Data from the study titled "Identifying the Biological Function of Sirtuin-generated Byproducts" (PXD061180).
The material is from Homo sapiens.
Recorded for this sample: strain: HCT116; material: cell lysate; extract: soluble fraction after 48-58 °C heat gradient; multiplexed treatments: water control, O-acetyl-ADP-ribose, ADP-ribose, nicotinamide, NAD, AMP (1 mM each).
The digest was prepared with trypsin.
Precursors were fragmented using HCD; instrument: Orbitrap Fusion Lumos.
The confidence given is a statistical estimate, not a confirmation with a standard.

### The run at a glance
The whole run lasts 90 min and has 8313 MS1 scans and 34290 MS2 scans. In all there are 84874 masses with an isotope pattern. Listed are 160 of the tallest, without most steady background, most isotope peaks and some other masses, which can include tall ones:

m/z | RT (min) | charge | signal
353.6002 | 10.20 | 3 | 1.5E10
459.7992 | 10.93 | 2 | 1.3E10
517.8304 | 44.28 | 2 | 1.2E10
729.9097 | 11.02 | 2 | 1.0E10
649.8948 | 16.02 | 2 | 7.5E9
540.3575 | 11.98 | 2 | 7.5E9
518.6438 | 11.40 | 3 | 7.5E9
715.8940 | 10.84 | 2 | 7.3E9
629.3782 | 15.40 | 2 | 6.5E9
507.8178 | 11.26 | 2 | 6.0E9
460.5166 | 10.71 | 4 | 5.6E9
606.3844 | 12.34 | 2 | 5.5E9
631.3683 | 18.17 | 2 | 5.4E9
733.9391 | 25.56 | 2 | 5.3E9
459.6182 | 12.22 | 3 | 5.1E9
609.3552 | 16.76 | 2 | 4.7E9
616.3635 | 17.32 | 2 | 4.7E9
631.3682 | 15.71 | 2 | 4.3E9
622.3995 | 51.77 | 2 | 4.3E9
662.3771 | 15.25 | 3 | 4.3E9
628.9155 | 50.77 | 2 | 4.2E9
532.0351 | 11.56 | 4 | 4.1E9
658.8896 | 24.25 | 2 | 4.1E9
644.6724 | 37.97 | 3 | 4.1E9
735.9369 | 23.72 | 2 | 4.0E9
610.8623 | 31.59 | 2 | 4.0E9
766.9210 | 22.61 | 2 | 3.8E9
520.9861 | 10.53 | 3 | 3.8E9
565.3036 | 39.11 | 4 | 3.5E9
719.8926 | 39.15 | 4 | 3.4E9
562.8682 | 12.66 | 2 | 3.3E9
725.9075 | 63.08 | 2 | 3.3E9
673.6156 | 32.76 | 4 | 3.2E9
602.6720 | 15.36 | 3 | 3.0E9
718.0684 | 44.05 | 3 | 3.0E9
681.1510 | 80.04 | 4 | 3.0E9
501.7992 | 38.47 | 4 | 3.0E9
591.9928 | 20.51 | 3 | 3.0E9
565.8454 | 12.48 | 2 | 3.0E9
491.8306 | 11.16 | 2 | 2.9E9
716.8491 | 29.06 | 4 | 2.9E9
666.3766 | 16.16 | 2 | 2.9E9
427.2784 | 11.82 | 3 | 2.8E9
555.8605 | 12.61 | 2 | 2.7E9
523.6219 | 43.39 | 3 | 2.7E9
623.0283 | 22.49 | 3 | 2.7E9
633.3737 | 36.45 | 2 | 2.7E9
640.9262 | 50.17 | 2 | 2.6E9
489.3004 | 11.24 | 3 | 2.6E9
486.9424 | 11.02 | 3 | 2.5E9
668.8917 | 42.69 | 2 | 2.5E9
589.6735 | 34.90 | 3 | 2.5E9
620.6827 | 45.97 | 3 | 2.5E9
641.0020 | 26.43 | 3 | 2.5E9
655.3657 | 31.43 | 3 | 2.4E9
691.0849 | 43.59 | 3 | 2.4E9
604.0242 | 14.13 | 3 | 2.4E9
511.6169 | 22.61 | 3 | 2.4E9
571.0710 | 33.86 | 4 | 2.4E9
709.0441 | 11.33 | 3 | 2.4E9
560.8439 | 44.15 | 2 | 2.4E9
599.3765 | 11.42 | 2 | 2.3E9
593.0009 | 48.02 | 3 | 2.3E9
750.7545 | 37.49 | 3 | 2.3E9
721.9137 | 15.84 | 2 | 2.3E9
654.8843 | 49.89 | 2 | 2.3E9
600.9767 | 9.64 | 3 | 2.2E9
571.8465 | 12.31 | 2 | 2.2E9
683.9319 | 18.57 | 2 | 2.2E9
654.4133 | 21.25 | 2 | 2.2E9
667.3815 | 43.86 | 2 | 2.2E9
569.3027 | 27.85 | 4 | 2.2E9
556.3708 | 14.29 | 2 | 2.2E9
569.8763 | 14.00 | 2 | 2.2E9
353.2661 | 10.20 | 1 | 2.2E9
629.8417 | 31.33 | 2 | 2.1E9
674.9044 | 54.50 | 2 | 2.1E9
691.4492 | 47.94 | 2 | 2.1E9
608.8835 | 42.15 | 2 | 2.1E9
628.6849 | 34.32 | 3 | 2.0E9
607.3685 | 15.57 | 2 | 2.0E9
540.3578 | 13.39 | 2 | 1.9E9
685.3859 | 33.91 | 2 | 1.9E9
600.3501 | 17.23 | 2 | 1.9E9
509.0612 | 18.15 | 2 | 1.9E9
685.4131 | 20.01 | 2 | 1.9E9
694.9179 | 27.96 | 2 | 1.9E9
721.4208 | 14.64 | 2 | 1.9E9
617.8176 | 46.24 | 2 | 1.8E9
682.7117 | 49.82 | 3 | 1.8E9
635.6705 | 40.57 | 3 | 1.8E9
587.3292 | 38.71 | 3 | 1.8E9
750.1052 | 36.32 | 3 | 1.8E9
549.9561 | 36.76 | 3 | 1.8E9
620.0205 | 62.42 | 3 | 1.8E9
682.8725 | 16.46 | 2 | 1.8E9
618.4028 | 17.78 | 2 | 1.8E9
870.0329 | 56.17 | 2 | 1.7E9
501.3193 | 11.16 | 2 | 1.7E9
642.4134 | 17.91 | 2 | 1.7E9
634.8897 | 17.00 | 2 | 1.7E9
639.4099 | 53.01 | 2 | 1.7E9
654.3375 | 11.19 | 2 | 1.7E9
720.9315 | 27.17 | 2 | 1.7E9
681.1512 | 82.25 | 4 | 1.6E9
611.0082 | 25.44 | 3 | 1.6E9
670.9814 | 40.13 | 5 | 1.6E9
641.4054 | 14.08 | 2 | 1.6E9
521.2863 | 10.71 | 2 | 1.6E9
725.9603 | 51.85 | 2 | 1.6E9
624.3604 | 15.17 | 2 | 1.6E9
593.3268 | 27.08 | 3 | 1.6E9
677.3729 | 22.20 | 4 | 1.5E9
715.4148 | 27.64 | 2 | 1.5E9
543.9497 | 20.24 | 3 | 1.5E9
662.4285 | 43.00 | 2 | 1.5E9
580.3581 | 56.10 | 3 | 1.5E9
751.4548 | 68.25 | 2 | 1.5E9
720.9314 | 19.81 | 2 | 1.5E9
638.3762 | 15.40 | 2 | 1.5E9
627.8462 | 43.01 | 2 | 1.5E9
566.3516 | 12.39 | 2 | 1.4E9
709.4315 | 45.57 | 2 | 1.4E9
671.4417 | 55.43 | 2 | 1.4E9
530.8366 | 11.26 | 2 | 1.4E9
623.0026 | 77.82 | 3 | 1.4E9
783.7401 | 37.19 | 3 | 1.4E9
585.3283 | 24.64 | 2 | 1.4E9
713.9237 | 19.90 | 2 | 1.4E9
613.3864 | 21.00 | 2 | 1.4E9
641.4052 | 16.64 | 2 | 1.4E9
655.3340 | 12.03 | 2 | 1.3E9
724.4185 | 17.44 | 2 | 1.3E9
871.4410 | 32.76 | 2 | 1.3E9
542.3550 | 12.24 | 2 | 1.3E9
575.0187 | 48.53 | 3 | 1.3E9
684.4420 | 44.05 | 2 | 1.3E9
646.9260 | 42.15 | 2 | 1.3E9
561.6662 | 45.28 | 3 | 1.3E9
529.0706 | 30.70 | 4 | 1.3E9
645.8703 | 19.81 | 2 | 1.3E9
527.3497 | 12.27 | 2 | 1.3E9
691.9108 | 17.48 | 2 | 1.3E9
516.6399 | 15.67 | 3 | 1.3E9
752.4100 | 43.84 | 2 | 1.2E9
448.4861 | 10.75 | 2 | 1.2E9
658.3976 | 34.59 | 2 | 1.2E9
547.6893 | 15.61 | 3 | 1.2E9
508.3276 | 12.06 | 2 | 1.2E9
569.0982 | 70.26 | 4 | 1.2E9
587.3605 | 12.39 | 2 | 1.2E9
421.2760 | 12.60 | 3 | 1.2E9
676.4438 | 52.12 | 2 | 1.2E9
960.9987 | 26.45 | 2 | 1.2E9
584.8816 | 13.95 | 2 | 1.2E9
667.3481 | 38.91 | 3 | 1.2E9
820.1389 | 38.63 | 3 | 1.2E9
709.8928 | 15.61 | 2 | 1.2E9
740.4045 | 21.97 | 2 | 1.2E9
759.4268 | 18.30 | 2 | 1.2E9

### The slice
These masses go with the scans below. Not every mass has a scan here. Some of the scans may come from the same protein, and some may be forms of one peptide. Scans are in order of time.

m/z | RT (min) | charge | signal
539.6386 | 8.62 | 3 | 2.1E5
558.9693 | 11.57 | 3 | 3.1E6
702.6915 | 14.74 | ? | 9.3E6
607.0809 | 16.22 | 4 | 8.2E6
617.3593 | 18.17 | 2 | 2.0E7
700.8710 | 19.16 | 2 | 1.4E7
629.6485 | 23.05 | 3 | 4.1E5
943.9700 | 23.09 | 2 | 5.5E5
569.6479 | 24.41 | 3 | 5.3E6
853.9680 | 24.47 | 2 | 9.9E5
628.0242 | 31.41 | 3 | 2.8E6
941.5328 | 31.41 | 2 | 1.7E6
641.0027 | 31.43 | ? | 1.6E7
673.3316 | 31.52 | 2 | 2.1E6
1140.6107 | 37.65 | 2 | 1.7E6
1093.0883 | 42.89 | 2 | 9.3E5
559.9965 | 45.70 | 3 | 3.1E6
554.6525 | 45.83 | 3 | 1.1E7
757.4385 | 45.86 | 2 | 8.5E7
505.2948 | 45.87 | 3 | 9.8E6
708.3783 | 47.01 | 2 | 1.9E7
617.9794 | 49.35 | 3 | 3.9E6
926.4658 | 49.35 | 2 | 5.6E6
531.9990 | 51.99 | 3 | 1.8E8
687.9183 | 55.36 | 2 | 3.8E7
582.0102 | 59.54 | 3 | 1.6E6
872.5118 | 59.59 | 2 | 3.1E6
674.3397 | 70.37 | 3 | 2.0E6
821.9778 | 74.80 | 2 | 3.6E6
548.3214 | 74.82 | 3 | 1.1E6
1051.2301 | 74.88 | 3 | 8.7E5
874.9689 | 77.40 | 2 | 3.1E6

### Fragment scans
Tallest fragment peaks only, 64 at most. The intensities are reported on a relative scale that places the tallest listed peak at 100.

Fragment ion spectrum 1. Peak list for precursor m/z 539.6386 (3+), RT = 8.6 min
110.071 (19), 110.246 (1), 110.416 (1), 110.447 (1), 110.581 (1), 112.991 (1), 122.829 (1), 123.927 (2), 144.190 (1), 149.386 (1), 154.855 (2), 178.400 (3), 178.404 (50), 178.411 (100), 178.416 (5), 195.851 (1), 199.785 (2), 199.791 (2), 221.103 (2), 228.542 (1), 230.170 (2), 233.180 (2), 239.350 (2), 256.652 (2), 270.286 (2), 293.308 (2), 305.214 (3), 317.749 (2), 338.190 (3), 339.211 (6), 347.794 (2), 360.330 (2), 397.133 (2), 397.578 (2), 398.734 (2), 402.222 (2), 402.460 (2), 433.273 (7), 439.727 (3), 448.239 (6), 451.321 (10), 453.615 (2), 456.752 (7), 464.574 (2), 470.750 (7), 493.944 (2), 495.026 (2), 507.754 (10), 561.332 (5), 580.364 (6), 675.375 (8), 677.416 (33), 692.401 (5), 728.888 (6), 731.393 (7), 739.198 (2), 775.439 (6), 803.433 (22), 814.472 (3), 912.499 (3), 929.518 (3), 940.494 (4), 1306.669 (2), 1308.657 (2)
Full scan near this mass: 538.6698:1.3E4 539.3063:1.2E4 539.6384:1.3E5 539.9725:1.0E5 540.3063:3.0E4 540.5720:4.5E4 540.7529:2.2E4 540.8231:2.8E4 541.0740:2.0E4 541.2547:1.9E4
Suggested sequence: (tmtpro)-QQNQHPEK(tmtpro), confident, 99%
Fragment matches:
y3: 677.42
b4: 803.43
immonium H: 110.07
y1: 451.32
b3: 675.38
b1: 433.27
b5++: 470.75
y3++: 339.21
y2: 580.36
a4: 775.44
b2: 561.33
b5: 940.49
a5: 912.50
y4: 814.47
tag ion: 305.21
y4-H2O++: 398.73

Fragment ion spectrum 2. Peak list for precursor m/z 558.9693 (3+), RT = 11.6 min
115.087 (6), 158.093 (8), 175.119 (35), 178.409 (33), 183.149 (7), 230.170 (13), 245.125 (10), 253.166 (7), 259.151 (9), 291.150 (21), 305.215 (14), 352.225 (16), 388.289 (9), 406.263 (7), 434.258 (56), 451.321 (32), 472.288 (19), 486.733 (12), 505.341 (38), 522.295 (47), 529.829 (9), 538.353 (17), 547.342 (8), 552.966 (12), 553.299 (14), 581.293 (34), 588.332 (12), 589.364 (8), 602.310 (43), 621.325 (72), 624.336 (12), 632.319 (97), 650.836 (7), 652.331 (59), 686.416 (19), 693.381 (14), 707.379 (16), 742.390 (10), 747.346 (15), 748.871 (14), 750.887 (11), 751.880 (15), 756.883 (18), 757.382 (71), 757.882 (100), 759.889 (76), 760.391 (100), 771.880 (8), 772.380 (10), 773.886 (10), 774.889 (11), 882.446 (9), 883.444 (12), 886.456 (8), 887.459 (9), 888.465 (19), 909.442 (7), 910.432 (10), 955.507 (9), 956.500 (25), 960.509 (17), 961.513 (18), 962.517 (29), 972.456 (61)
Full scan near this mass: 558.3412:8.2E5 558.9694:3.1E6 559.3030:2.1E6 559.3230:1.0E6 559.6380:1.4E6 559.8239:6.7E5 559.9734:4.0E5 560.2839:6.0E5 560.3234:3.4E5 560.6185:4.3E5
Suggested sequence: (tmtpro)-EIRPQDC(cam)PISR, confident, 99%
Fragment matches:
y5: 632.32
y10++: 621.33
y8: 972.46
b1: 434.26
b6++: 522.30
b7++: 602.31
y1: 175.12
b3-NH3: 686.42
y4: 472.29
b9++: 707.38
b3++: 352.23
y6: 747.35
p-NH3+++: 553.30
tag ion: 305.22
y8++: 486.73
p-H2O+++: 552.97
b10++: 750.89
y2-NH3: 245.13
y1-NH3: 158.09
b2: 547.34
b8++: 650.84
a1: 406.26

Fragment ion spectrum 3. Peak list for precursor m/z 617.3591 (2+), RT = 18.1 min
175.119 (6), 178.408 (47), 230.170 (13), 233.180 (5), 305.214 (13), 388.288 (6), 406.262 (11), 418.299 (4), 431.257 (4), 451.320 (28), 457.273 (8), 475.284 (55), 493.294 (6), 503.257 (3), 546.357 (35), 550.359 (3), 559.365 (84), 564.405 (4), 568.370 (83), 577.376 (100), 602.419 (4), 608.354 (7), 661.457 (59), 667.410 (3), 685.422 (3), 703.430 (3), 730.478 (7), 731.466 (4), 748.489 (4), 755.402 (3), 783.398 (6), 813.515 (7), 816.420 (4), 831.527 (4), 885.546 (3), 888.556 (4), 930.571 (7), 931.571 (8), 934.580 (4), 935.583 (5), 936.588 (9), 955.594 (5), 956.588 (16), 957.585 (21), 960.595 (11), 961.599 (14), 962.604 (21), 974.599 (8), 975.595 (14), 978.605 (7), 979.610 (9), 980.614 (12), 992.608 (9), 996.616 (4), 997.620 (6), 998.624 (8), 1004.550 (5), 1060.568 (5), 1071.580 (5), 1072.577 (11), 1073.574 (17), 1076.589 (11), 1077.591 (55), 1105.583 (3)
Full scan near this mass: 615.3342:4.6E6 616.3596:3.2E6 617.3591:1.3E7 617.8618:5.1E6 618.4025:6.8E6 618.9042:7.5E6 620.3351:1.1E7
Suggested sequence: (tmtpro)-LLAEAQER, fairly confident, 90%
Fragment matches:
tag ion: 305.21
p-H2O++: 608.35
y1: 175.12
y7: 816.42
b1: 418.30
b3: 602.42
b4: 731.47
y4: 503.26

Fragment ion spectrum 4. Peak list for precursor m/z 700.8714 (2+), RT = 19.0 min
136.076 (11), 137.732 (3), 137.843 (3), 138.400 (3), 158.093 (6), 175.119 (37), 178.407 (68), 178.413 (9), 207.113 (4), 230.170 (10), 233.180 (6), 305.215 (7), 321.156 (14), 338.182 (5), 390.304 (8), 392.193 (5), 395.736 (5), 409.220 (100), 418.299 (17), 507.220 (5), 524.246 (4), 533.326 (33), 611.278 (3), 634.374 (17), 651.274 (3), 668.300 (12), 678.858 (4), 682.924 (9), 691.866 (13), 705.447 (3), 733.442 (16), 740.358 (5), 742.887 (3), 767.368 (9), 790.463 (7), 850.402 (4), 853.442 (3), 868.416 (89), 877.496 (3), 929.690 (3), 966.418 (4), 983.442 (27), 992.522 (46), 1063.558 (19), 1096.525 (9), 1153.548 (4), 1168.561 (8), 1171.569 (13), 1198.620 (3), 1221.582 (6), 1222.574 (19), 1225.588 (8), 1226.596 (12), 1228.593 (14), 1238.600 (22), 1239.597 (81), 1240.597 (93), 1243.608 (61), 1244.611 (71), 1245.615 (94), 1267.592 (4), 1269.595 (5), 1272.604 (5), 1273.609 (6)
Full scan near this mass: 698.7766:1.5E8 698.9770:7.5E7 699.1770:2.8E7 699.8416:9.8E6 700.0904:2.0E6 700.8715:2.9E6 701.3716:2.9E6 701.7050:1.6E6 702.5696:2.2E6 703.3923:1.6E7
Suggested sequence: (tmtpro)-LDTVGSDAYR, confident, 99%
Fragment matches:
y3: 409.22
y8: 868.42
b7: 992.52
y1: 175.12
b2: 533.33
y9: 983.44
b8: 1063.56
b3: 634.37
b1: 418.30
b4: 733.44
y2-NH3: 321.16
p-H2O++: 691.87
y6: 668.30
immonium Y: 136.08
y7: 767.37
a1: 390.30
tag ion: 305.22
b5: 790.46
y1-NH3: 158.09
y4-NH3: 507.22
y3-NH3: 392.19
y2: 338.18
y4: 524.25
y9-NH3: 966.42
y8-H2O: 850.40
b6: 877.50
a4: 705.45
y5: 611.28
y6-NH3: 651.27

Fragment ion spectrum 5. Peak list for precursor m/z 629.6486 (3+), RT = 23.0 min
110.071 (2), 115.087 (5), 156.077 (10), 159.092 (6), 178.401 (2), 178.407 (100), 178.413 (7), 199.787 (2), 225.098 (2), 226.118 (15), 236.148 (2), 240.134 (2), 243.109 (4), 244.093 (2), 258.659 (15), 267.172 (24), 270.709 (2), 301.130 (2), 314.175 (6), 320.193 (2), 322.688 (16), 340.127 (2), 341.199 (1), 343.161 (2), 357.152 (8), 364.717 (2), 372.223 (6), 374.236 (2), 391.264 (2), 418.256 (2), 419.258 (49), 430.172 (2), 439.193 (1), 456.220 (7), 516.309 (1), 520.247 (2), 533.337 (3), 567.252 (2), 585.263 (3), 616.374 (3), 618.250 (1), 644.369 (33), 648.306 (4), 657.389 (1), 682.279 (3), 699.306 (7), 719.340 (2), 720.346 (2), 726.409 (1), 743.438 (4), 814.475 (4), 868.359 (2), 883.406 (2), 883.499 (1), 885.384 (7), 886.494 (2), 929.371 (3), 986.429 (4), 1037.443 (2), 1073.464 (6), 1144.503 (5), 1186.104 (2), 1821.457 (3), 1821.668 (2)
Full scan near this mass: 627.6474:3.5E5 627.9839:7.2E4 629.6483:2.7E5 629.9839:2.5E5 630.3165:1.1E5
Suggested sequence: (tmtpro)-NPQVASTWNEVNSH, confident, 99%
Fragment matches:
b1: 419.26
b3: 644.37
int. PQ: 226.12
y1: 156.08
y3: 357.15
y6: 699.31
y4: 456.22
y7: 885.38
y9: 1073.46
immonium W: 159.09
y10: 1144.50
b5: 814.48
b4: 743.44
y8: 986.43
y2: 243.11
y5: 585.26
y6-NH3: 682.28
a3: 616.37
immonium H: 110.07
y5-H2O: 567.25
a1: 391.26
y7-NH3: 868.36
y2-H2O: 225.10
int. NE: 244.09
int. WN: 301.13
int. WNE: 430.17
int. NEV: 343.16
y3-NH3: 340.13
b4-NH3: 726.41
b2: 516.31
b6-H2O: 883.50
y4-NH3: 439.19

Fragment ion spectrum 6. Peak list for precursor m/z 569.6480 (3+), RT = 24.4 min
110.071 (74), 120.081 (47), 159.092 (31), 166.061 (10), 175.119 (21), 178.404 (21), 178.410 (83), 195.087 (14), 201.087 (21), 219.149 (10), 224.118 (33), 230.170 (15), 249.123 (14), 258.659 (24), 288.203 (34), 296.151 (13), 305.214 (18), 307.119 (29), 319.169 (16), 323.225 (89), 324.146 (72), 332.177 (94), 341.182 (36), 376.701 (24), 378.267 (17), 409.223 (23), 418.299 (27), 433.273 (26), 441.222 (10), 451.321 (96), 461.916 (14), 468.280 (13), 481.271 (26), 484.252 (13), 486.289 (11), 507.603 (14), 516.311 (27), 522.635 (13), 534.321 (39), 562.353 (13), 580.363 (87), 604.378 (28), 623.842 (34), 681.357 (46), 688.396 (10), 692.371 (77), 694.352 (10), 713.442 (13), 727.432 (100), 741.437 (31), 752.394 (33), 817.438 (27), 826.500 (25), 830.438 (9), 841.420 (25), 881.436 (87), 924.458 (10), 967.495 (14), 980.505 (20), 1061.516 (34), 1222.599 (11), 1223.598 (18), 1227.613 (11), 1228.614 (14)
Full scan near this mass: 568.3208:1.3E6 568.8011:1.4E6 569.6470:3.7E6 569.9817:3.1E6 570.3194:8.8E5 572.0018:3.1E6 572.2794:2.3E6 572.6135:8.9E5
Suggested sequence: (tmtpro)-QTM(ox)AEVFEK(tmtpro), confident, 99%
Fragment matches:
y3: 727.43
y1: 451.32
y2: 580.36
b5: 881.44
immonium F: 120.08
b3: 681.36
b2: 534.32
b4: 752.39
b5-CH4SO: 817.44
b2-H2O: 516.31
b1: 433.27
y4: 826.50
b6: 980.51
tag ion: 305.21
y2-H2O: 562.35
b4-CH4SO: 688.40

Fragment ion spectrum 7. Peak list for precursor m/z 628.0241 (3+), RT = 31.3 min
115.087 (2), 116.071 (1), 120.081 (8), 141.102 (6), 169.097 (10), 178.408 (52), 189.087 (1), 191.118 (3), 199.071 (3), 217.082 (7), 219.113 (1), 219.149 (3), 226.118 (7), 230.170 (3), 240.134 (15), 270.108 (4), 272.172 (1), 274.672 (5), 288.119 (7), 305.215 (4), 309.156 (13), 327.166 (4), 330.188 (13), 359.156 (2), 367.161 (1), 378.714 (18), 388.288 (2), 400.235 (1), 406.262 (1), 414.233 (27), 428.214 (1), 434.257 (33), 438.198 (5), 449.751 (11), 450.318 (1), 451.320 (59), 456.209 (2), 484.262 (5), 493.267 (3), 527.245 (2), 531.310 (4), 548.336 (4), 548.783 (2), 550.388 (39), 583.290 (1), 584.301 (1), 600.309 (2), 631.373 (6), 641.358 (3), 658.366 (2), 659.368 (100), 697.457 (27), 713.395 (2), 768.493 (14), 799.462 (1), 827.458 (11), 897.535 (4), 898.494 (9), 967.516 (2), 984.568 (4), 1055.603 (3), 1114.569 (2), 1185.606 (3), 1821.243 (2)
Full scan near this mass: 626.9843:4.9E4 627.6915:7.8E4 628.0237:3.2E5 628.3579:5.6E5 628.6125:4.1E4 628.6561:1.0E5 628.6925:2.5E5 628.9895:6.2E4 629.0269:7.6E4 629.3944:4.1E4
Suggested sequence: (tmtpro)-EPQPAASEAFVK(tmtpro), confident, 99%
Fragment matches:
b3: 659.37
y1: 451.32
y2: 550.39
b1: 434.26
y3: 697.46
int. PAA: 240.13
y4: 768.49
b5: 827.46
int. PA: 169.10
b6: 898.49
immonium F: 120.08
int. ASE: 288.12
int. SE: 217.08
int. PQ: 226.12
a3: 631.37
int. PA-CO: 141.10
y6: 984.57
int. ASE-H2O: 270.11
b2: 531.31
y5: 897.54
tag ion: 305.22
int. PAAS: 327.17
int. SE-H2O: 199.07
b9: 1185.61
y7: 1055.60
b3-H2O: 641.36
int. AF-CO: 191.12
int. PAASEA: 527.25
int. PAASE: 456.21
int. AASE: 359.16
b7-H2O: 967.52
b8: 1114.57
a5: 799.46
int. SE-CO: 189.09
int. AF: 219.11
a1: 406.26

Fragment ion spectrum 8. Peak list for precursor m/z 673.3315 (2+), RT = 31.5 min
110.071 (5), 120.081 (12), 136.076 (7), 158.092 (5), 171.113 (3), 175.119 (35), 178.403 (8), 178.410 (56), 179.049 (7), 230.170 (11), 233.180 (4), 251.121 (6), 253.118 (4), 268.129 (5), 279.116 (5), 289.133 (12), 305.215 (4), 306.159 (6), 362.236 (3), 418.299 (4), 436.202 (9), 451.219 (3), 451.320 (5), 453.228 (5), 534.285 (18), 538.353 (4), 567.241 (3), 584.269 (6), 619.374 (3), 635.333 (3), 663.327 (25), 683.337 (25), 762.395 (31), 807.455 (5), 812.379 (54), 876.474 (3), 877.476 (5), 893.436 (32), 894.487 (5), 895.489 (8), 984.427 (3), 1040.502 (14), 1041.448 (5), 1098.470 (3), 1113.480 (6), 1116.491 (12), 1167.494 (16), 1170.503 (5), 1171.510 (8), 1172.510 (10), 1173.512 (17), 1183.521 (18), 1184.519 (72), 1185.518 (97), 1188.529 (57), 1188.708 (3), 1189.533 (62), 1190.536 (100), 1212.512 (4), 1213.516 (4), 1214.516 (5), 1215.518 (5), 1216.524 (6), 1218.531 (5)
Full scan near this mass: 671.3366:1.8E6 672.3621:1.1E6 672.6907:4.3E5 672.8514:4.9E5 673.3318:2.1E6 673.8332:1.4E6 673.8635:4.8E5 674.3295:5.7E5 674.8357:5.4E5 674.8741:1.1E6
Suggested sequence: (tmtpro)-GGDEVMFMR, confident, 99%
Fragment matches:
y6: 812.38
y1: 175.12
b6: 893.44
b5: 762.40
b4: 663.33
y5: 683.34
b3: 534.29
b7: 1040.50
y2-NH3: 289.13
immonium F: 120.08
y3-NH3: 436.20
y4: 584.27
y2: 306.16
y1-NH3: 158.09
y3: 453.23
tag ion: 305.22
a4: 635.33
y4-NH3: 567.24
y8: 984.43
b1: 362.24

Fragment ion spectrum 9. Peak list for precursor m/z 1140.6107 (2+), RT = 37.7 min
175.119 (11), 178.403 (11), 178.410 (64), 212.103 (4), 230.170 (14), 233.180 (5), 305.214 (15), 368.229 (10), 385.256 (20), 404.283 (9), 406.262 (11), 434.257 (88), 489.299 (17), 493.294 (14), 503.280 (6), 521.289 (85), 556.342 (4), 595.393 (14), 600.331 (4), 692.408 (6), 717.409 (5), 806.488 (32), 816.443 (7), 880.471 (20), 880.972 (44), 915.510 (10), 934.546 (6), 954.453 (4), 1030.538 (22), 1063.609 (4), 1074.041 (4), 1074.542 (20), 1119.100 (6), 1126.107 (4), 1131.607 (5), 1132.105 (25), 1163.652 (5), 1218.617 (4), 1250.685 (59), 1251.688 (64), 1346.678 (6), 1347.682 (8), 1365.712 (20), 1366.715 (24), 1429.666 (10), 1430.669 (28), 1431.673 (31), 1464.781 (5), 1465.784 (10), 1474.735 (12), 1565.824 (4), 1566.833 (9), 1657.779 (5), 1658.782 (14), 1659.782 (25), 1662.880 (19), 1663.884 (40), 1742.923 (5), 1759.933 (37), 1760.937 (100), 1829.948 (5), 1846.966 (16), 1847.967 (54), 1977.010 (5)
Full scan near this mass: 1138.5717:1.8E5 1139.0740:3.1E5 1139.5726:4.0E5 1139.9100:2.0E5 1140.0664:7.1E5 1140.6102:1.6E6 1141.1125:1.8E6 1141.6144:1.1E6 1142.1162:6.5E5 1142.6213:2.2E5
Suggested sequence: (tmtpro)-ESPPTVDSTQQPNPLPLR, confident, 99%
Fragment matches:
b1: 434.26
b2: 521.29
y11 iso1: 1251.69
y11: 1250.69
y16: 1759.93
y7: 806.49
p-NH3++: 1132.11
y12 iso1: 1366.72
b7: 1030.54
y3: 385.26
y16++: 880.47
y12: 1365.71
y15: 1662.88
y17: 1846.97
tag ion: 305.21
y5: 595.39
a2: 493.29
b11: 1474.74
a1: 406.26
y1: 175.12
b6: 915.51
y3-NH3: 368.23
b10 iso1: 1347.68
b5: 816.44
y8: 934.55
y6-NH3: 692.41
b10: 1346.68
b2-H2O: 503.28
p-H2O++: 1131.61
y10: 1163.65
y17-NH3: 1829.95
y13: 1464.78
y14: 1565.82
int. PN: 212.10
b9: 1218.62
b3-H2O: 600.33

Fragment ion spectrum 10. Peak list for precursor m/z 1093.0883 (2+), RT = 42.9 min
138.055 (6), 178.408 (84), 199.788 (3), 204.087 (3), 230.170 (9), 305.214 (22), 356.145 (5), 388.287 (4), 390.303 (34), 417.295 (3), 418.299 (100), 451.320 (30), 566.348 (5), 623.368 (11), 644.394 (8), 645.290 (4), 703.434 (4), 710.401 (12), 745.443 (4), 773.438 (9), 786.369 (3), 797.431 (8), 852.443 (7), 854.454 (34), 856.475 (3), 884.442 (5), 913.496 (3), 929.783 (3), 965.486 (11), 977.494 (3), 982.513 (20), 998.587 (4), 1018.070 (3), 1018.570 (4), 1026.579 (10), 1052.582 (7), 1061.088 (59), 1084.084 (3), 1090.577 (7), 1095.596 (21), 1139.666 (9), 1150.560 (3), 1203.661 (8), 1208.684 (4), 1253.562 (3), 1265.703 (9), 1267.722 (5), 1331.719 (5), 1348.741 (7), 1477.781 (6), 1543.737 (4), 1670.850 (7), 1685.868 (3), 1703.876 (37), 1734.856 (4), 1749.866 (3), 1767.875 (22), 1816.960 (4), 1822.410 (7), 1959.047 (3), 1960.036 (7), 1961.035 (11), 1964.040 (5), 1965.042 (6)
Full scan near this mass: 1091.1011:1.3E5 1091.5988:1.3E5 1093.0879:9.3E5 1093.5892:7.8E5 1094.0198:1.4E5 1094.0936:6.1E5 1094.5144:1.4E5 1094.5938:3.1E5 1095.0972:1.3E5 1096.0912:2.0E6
Suggested sequence: (tmtpro)-LPEEM(ox)GLLQGSSGDK(tmtpro), confident, 99%
Fragment matches:
b1: 418.30
p-CH4SO++: 1061.09
y14-CH4SO: 1703.88
y6: 854.45
a1: 390.30
y1: 451.32
tag ion: 305.21
y14: 1767.88
y8: 1095.60
y7: 982.51
y4: 710.40
y3: 623.37
y7-NH3: 965.49
b7-CH4SO: 1026.58
y10: 1265.70
b4: 773.44
b8-CH4SO: 1139.67
b8: 1203.66
b3: 644.39
y5: 797.43
b7: 1090.58
b14-CH4SO: 1670.85
y11-CH4SO: 1348.74
y14-CH4SO++: 852.44
y12-CH4SO: 1477.78
b9: 1331.72
y14++: 884.44
b9-CH4SO: 1267.72
y2: 566.35
int. PEE: 356.15
b14: 1734.86
y9: 1208.68
a4: 745.44
p-H2O++: 1084.08
y14-H2O: 1749.87
b6-CH4SO: 913.50
b5-CH4SO: 856.48
b6: 977.49

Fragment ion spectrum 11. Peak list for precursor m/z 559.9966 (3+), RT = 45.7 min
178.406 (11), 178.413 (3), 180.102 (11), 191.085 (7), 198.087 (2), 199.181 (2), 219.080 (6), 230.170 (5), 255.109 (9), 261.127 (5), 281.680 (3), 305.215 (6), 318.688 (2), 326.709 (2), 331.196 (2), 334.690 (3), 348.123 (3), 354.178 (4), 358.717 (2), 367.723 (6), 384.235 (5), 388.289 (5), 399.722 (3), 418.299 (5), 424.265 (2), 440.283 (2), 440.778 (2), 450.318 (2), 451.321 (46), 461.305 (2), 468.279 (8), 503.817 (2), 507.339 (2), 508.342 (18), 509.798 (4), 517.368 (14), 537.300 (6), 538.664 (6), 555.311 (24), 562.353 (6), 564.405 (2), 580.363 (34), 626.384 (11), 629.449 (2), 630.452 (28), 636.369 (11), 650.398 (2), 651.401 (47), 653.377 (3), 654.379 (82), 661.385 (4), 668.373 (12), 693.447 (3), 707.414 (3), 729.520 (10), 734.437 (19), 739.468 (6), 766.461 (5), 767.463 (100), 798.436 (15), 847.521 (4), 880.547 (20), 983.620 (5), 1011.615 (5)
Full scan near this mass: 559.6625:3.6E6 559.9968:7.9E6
Suggested sequence: (tmtpro)-YSVLIM(ox)AEK(tmtpro), confident, 99%
Fragment matches:
b4: 767.46
b3: 654.38
y3: 651.40
y1: 451.32
y2: 580.36
b2: 555.31
b5: 880.55
y4-CH4SO: 734.44
y4: 798.44
b3-H2O: 636.37
a3: 626.38
b1: 468.28
int. M(ox)A-CO: 191.09
y4-CH4SO++: 367.72
y2-H2O: 562.35
p-CH4SO+++: 538.66
tag ion: 305.22
int. M(ox)A: 219.08
b2-H2O: 537.30
a4: 739.47
int. IM(ox): 261.13
y5-CH4SO: 847.52
y4++: 399.72
int. M(ox)AE: 348.12
y2-H2O++: 281.68
a1: 440.28

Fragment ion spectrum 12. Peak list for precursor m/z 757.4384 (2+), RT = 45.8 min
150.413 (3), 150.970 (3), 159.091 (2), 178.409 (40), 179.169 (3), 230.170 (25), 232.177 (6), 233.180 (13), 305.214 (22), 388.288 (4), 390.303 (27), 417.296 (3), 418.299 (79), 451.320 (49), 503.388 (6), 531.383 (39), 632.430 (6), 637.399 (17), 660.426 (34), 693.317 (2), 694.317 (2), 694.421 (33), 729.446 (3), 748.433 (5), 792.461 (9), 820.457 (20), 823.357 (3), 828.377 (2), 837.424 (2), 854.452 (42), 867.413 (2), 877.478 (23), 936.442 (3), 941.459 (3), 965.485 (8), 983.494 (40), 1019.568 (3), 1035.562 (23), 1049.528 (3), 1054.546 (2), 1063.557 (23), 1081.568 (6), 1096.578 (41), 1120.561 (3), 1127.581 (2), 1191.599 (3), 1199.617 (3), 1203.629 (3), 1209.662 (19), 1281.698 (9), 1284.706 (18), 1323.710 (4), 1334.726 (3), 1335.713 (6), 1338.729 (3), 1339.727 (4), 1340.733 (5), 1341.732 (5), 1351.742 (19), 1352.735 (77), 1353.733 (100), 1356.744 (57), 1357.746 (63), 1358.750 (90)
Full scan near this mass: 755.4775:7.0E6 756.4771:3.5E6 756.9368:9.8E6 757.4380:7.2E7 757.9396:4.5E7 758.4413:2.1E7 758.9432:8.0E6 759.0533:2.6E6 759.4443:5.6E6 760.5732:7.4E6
Suggested sequence: (tmtpro)-LIEC(cam)GWK(tmtpro), confident, 99%
Fragment matches:
b1: 418.30
y1: 451.32
y4: 854.45
y6: 1096.58
y5: 983.49
b2: 531.38
b3: 660.43
y3: 694.42
a1: 390.30
a6: 1035.56
b5: 877.48
b6: 1063.56
tag ion: 305.21
b4: 820.46
y2: 637.40
a4: 792.46
y5-H2O: 965.49
a2: 503.39
a3: 632.43
p-H2O++: 748.43
y4-NH3: 837.42
immonium W: 159.09

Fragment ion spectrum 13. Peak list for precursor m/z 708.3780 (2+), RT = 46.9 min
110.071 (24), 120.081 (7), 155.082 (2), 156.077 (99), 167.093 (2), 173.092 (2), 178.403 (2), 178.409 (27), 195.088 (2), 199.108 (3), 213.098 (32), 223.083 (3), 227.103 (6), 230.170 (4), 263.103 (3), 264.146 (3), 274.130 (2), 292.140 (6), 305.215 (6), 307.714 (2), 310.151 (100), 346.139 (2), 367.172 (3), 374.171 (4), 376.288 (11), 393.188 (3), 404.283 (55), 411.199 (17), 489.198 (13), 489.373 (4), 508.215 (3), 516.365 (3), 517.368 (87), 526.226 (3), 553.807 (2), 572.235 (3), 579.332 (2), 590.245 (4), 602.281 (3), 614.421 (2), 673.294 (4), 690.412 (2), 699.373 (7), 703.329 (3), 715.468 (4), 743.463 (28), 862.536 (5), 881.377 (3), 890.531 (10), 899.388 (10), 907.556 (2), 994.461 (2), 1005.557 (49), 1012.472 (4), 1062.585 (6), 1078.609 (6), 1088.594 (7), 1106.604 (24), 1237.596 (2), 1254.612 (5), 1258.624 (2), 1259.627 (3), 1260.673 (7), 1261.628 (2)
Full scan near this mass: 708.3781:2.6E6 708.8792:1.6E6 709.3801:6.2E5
Suggested sequence: (tmtpro)-VLPEFDTPGH, confident, 99%
Fragment matches:
y3: 310.15
y1: 156.08
b2: 517.37
b1: 404.28
b6: 1005.56
y2: 213.10
b4: 743.46
b7: 1106.60
immonium H: 110.07
y4: 411.20
int. PEFD: 489.20
a1: 376.29
y8: 899.39
b5: 890.53
b7-H2O: 1088.59
p-H2O++: 699.37
immonium F: 120.08
b9: 1260.67
int. PE: 227.10
a7: 1078.61
y3-H2O: 292.14
tag ion: 305.22
a5: 862.54
a2: 489.37
y9: 1012.47
a4: 715.47
int. PEF: 374.17
int. PEFDT: 590.25
y6: 673.29
y4-H2O: 393.19
int. FD: 263.10
y8-H2O: 881.38
y5-H2O: 508.22
y5: 526.23
int. TP: 199.11
y9-H2O: 994.46
y2-H2O: 195.09
int. PG: 155.08
b3: 614.42

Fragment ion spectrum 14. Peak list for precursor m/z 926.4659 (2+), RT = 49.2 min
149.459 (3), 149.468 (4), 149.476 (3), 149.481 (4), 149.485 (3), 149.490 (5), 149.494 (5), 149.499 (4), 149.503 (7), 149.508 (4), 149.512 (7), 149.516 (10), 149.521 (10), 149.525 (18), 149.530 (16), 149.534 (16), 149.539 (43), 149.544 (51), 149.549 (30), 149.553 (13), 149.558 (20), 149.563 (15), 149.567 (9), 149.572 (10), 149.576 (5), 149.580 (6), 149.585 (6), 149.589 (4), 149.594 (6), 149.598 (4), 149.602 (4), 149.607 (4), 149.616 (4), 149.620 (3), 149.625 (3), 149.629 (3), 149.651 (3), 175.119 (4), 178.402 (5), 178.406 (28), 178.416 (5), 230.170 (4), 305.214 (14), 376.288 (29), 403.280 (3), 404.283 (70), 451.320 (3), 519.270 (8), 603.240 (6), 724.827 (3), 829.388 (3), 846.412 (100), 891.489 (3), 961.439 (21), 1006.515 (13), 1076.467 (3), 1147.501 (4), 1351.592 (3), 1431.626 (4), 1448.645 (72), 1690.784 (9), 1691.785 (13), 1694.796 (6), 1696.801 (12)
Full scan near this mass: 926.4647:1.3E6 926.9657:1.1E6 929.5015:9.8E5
Suggested sequence: (tmtpro)-VPGFADDPTELAC(cam)R, confident, 99%
Fragment matches:
y7: 846.41
y13: 1448.65
b1: 404.28
a1: 376.29
y8: 961.44
tag ion: 305.21
b7: 1006.52
y4: 519.27
int. PGFADD: 603.24
y1: 175.12
y10: 1147.50
y13-NH3: 1431.63
y7-NH3: 829.39
y12: 1351.59
b6: 891.49
y9: 1076.47
y13++: 724.83

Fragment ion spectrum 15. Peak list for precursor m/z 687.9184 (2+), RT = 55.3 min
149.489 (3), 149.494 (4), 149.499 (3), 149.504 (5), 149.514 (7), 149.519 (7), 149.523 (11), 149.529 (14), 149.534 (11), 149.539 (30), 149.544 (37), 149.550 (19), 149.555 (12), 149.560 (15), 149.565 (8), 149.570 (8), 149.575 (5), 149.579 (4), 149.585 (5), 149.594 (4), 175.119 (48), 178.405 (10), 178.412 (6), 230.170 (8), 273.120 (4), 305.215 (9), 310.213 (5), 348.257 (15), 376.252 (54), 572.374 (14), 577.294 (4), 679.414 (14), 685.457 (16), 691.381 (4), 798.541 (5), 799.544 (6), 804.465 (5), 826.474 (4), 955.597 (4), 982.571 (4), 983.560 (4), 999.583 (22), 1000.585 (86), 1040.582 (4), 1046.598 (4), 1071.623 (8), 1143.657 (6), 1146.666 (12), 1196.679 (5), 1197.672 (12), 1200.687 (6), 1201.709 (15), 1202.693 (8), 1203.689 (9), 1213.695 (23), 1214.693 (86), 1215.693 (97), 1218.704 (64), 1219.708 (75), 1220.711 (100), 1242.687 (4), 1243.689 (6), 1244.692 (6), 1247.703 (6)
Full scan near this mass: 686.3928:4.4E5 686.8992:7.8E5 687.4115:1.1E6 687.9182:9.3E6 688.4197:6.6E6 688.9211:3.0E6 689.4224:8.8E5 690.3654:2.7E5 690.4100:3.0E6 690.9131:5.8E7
Suggested sequence: (tmtpro)-APVLLSSLDR, confident, 99%
Fragment matches:
b1: 376.25
y1: 175.12
y9: 999.58
b4: 685.46
a1: 348.26
b3: 572.37
tag ion: 305.22
b5: 798.54
y2-NH3: 273.12
y5: 577.29

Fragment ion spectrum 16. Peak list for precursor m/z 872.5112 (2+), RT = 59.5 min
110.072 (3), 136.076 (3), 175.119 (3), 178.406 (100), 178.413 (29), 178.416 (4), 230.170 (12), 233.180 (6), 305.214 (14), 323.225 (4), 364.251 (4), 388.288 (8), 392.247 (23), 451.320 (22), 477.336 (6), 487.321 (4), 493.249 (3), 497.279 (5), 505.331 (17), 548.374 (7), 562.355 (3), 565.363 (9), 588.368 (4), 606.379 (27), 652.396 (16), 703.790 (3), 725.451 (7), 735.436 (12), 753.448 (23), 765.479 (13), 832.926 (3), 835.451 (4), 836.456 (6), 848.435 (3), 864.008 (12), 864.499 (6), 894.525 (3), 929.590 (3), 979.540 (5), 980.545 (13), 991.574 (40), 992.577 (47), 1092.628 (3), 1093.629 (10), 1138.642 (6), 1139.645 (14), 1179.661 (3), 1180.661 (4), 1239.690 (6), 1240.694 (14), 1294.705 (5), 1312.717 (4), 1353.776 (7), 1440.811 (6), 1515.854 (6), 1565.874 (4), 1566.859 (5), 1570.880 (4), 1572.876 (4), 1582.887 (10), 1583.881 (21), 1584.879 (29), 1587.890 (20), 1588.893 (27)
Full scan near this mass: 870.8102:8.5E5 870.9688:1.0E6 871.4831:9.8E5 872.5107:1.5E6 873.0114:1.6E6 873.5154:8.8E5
Suggested sequence: (tmtpro)-SITFPELSNK(tmtpro), confident, 99%
Fragment matches:
y6 iso1: 992.58
y6: 991.57
b3: 606.38
b1: 392.25
b4: 753.45
y1: 451.32
b2: 505.33
y3: 652.40
tag ion: 305.21
y4: 765.48
b4-H2O: 735.44
y2: 565.36
a4: 725.45
y7: 1138.64
y8: 1239.69
a2: 477.34
b6: 979.54
b3-H2O: 588.37
a1: 364.25
b2-H2O: 487.32
b8 iso1: 1180.66
b7: 1092.63
b8: 1179.66
y5: 894.53

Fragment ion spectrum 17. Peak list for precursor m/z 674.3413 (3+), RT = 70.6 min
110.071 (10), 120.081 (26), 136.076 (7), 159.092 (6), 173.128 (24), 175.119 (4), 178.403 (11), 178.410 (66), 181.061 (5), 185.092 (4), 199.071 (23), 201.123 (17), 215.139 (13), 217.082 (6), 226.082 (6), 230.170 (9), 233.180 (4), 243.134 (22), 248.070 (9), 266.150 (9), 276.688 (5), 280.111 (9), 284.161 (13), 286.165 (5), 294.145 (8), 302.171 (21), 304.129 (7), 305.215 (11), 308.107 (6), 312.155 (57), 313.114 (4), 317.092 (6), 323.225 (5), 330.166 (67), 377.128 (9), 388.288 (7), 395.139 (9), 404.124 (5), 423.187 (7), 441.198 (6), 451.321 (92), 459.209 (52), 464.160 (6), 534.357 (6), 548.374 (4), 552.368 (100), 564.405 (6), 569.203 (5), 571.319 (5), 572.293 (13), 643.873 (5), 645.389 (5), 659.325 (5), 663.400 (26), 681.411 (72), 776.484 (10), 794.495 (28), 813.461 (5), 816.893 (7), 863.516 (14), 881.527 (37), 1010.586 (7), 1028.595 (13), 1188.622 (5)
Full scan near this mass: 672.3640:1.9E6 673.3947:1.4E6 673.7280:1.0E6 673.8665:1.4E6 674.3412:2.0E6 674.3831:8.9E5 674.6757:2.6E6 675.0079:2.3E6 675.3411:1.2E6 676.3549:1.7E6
Suggested sequence: (ac)-SSLEISSSC(cam)FSLETK(tmtpro), confident, 99%
Fragment matches:
y2: 552.37
y1: 451.32
y3: 681.41
b3: 330.17
b3-H2O: 312.16
b4: 459.21
y5: 881.53
y4: 794.50
y3-H2O: 663.40
immonium F: 120.08
int. SL-CO: 173.13
b2-H2O: 199.07
int. LE: 243.13
a3: 302.17
int. SL: 201.12
y5-H2O: 863.52
y6: 1028.60
b5: 572.29
int. LE-CO: 215.14
tag ion: 305.22
y4-H2O: 776.48
int. C(cam)F-CO: 280.11
int. SC(cam)F: 395.14
int. SC(cam): 248.07
int. SC(cam)F-H2O: 377.13
y6-H2O: 1010.59
b2: 217.08
b4-H2O: 441.20
y2-H2O: 534.36
int. C(cam)F: 308.11
y2++: 276.69
b6: 659.33
y7: 1188.62

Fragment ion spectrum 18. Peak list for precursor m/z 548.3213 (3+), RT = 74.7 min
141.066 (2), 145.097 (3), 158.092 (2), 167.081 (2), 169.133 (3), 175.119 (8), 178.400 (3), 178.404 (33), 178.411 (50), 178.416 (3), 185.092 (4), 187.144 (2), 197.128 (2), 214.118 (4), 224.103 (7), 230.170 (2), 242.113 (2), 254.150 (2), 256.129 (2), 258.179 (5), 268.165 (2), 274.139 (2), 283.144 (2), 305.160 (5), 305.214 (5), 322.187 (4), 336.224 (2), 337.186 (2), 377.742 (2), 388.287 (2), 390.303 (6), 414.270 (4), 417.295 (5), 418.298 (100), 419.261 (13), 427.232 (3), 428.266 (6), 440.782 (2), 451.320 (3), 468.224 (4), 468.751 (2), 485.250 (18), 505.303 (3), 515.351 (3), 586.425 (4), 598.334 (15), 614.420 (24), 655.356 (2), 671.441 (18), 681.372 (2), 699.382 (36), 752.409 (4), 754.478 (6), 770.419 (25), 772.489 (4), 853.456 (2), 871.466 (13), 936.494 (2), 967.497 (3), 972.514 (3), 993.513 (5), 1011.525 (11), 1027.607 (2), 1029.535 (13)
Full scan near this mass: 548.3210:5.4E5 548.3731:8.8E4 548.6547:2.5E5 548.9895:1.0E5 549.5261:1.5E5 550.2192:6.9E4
Suggested sequence: (tmtpro)-LPVGTTATLYFR, confident, 99%
Fragment matches:
b1: 418.30
y5: 699.38
y6: 770.42
b3: 614.42
b4: 671.44
y3: 485.25
y4: 598.33
y7: 871.47
y9: 1029.54
y9-H2O: 1011.53
y1: 175.12
b5-H2O: 754.48
a1: 390.30
tag ion: 305.21
y2-NH3: 305.16
a3: 586.43
y3-NH3: 468.22
b5: 772.49
y2: 322.19
y6-H2O: 752.41
y8: 972.51
b2: 515.35
int. PV-CO: 169.13
y7-H2O++: 427.23
int. TTA-H2O: 256.13
y5-H2O: 681.37
y7-H2O: 853.46
y1-NH3: 158.09
b8-H2O: 1027.61
int. TTA: 274.14
int. PV: 197.13
int. PVG: 254.15

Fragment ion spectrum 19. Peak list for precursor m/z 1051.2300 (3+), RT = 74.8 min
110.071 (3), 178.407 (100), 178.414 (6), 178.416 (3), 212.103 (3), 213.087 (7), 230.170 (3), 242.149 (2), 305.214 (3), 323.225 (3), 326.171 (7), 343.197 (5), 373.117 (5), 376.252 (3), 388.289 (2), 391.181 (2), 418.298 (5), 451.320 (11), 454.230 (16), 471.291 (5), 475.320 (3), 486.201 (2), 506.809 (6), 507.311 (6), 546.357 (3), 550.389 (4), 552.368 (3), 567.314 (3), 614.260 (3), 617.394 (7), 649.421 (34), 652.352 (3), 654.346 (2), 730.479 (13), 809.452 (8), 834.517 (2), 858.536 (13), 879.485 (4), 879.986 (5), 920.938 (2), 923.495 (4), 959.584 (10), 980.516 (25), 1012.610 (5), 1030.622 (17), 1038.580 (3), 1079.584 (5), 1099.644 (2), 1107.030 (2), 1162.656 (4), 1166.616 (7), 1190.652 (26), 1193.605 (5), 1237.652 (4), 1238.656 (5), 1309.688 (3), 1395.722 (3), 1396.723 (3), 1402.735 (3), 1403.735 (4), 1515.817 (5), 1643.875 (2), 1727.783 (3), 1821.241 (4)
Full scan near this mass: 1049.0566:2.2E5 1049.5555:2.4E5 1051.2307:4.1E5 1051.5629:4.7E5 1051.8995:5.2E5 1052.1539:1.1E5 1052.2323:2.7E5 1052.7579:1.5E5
Suggested sequence: (tmtpro)-IQALQTAC(cam)PDLQLSAASVGNC(cam)PTK(tmtpro), confident, 99%
Fragment matches:
y3: 649.42
b8: 1190.65
y6: 980.52
b7: 1030.62
int. PDLQ: 454.23
b4: 730.48
b5: 858.54
y1: 451.32
b6: 959.58
y4: 809.45
y8: 1166.62
b3: 617.39
int. PD: 213.09
int. PDL: 326.17
int. C(cam)PD: 373.12
int. LQT: 343.20
b11: 1515.82
b7-H2O: 1012.61
y7: 1079.58
b1: 418.30
y9 iso1: 1238.66
y9: 1237.65
y5: 923.50
a8: 1162.66
b10 iso1: 1403.74
y11 iso1: 1396.72
y11: 1395.72
b2: 546.36
int. PDLQL: 567.31
b10: 1402.74
y2: 552.37
tag ion: 305.21
int. PDLQLS: 654.35
b12: 1643.88
int. C(cam)PDL: 486.20
int. LQ: 242.15

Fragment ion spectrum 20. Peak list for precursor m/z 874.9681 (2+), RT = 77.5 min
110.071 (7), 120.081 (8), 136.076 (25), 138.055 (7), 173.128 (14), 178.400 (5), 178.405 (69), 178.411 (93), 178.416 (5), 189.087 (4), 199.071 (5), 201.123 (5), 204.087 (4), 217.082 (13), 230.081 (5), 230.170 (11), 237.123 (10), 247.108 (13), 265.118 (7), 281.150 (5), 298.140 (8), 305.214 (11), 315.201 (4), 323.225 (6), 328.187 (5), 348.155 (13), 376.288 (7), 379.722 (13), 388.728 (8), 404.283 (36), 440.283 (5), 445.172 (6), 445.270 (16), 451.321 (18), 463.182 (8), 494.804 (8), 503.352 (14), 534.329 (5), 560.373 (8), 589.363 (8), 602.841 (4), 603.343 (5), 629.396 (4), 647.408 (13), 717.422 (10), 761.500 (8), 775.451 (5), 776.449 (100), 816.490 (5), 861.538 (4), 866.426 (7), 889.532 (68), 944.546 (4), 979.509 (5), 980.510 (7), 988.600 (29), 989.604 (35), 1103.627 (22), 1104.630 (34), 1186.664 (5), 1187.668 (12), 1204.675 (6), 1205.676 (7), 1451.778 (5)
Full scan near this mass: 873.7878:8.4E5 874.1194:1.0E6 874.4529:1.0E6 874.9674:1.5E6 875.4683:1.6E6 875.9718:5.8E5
Suggested sequence: (tmtpro)-VVGSELVDTYTVY, confident, 99%
Fragment matches:
b5: 776.45
b6: 889.53
b1: 404.28
b7 iso1: 989.60
b7: 988.60
immonium Y: 136.08
b8: 1103.63
b2: 503.35
b4: 647.41
tag ion: 305.21
b3: 560.37
a1: 376.29
b9 iso1: 1205.68
b9: 1204.68
b9-H2O: 1186.66
y2: 281.15
int. LVD: 328.19
b4-H2O: 629.40
a6: 861.54

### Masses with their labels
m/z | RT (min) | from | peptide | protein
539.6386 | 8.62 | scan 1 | (tmtpro)-QQNQHPEK(tmtpro) | PCM1
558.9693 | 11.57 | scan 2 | (tmtpro)-EIRPQDC(cam)PISR | FTSJ1
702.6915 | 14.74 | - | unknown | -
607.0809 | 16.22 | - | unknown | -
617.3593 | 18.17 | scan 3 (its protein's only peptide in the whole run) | (tmtpro)-LLAEAQER | TRIM41 (rests on one peptide)
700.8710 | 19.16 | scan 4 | (tmtpro)-LDTVGSDAYR | PTGFRN
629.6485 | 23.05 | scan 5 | (tmtpro)-NPQVASTWNEVNSH | PCM1
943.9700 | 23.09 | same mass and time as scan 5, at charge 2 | (tmtpro)-NPQVASTWNEVNSH | PCM1
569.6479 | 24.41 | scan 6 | (tmtpro)-QTM(ox)AEVFEK(tmtpro) | SEC63
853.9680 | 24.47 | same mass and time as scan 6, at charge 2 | (tmtpro)-QTM(ox)AEVFEK(tmtpro) | SEC63
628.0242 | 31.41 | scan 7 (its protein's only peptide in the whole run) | (tmtpro)-EPQPAASEAFVK(tmtpro) | PICK1 (rests on one peptide)
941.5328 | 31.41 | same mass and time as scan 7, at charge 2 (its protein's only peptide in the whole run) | (tmtpro)-EPQPAASEAFVK(tmtpro) | PICK1 (rests on one peptide)
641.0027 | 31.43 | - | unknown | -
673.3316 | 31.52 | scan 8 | (tmtpro)-GGDEVMFMR | SEC63
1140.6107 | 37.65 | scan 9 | (tmtpro)-ESPPTVDSTQQPNPLPLR | PCM1
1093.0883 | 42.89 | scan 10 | (tmtpro)-LPEEM(ox)GLLQGSSGDK(tmtpro) | MCAM
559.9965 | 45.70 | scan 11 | (tmtpro)-YSVLIM(ox)AEK(tmtpro) | PTGFRN
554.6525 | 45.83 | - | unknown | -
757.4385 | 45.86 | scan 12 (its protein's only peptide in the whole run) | (tmtpro)-LIEC(cam)GWK(tmtpro) | ENY2 (rests on one peptide)
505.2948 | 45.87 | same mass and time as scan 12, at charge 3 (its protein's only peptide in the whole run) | (tmtpro)-LIEC(cam)GWK(tmtpro) | ENY2 (rests on one peptide)
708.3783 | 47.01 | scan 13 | (tmtpro)-VLPEFDTPGH | HEXB
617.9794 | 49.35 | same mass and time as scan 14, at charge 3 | (tmtpro)-VPGFADDPTELAC(cam)R | PTGFRN
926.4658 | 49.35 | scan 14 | (tmtpro)-VPGFADDPTELAC(cam)R | PTGFRN
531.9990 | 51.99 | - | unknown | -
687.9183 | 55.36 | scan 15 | (tmtpro)-APVLLSSLDR | PTGFRN
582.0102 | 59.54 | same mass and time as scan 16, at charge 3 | (tmtpro)-SITFPELSNK(tmtpro) | HEXB
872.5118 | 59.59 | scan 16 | (tmtpro)-SITFPELSNK(tmtpro) | HEXB
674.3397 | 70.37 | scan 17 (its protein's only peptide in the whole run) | (ac)-SSLEISSSC(cam)FSLETK(tmtpro) | MOCS2 (rests on one peptide)
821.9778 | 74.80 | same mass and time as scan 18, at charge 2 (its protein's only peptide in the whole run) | (tmtpro)-LPVGTTATLYFR | TECR (rests on one peptide)
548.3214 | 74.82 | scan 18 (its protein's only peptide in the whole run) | (tmtpro)-LPVGTTATLYFR | TECR (rests on one peptide)
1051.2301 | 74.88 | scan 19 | (tmtpro)-IQALQTAC(cam)PDLQLSAASVGNC(cam)PTK(tmtpro) | PCM1
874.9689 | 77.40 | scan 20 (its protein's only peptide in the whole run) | (tmtpro)-VVGSELVDTYTVY | NISCH (rests on one peptide)

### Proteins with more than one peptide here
- Scans 1, 5, 9 and 19: 4 peptides of Pericentriolar material 1 protein (PCM1, Q15154). These scans cover residues 550-563, 763-786, 1085-1092 and 1890-1907 of its 2024 residues.
- Scans 4, 11, 14 and 15: 4 peptides of Prostaglandin F2 receptor negative regulator (PTGFRN, Q9P2B2). These scans cover residues 222-231, 417-430, 583-591 and 742-751 of its 879 residues.
- Scans 6 and 8: 2 peptides of Translocation protein SEC63 homolog (SEC63, Q9UGP8). These scans cover residues 136-144 and 477-485 of its 760 residues.
- Scans 13 and 16: 2 peptides of Beta-hexosaminidase subunit beta (HEXB, P07686). These scans cover residues 248-257 and 285-294 of its 556 residues.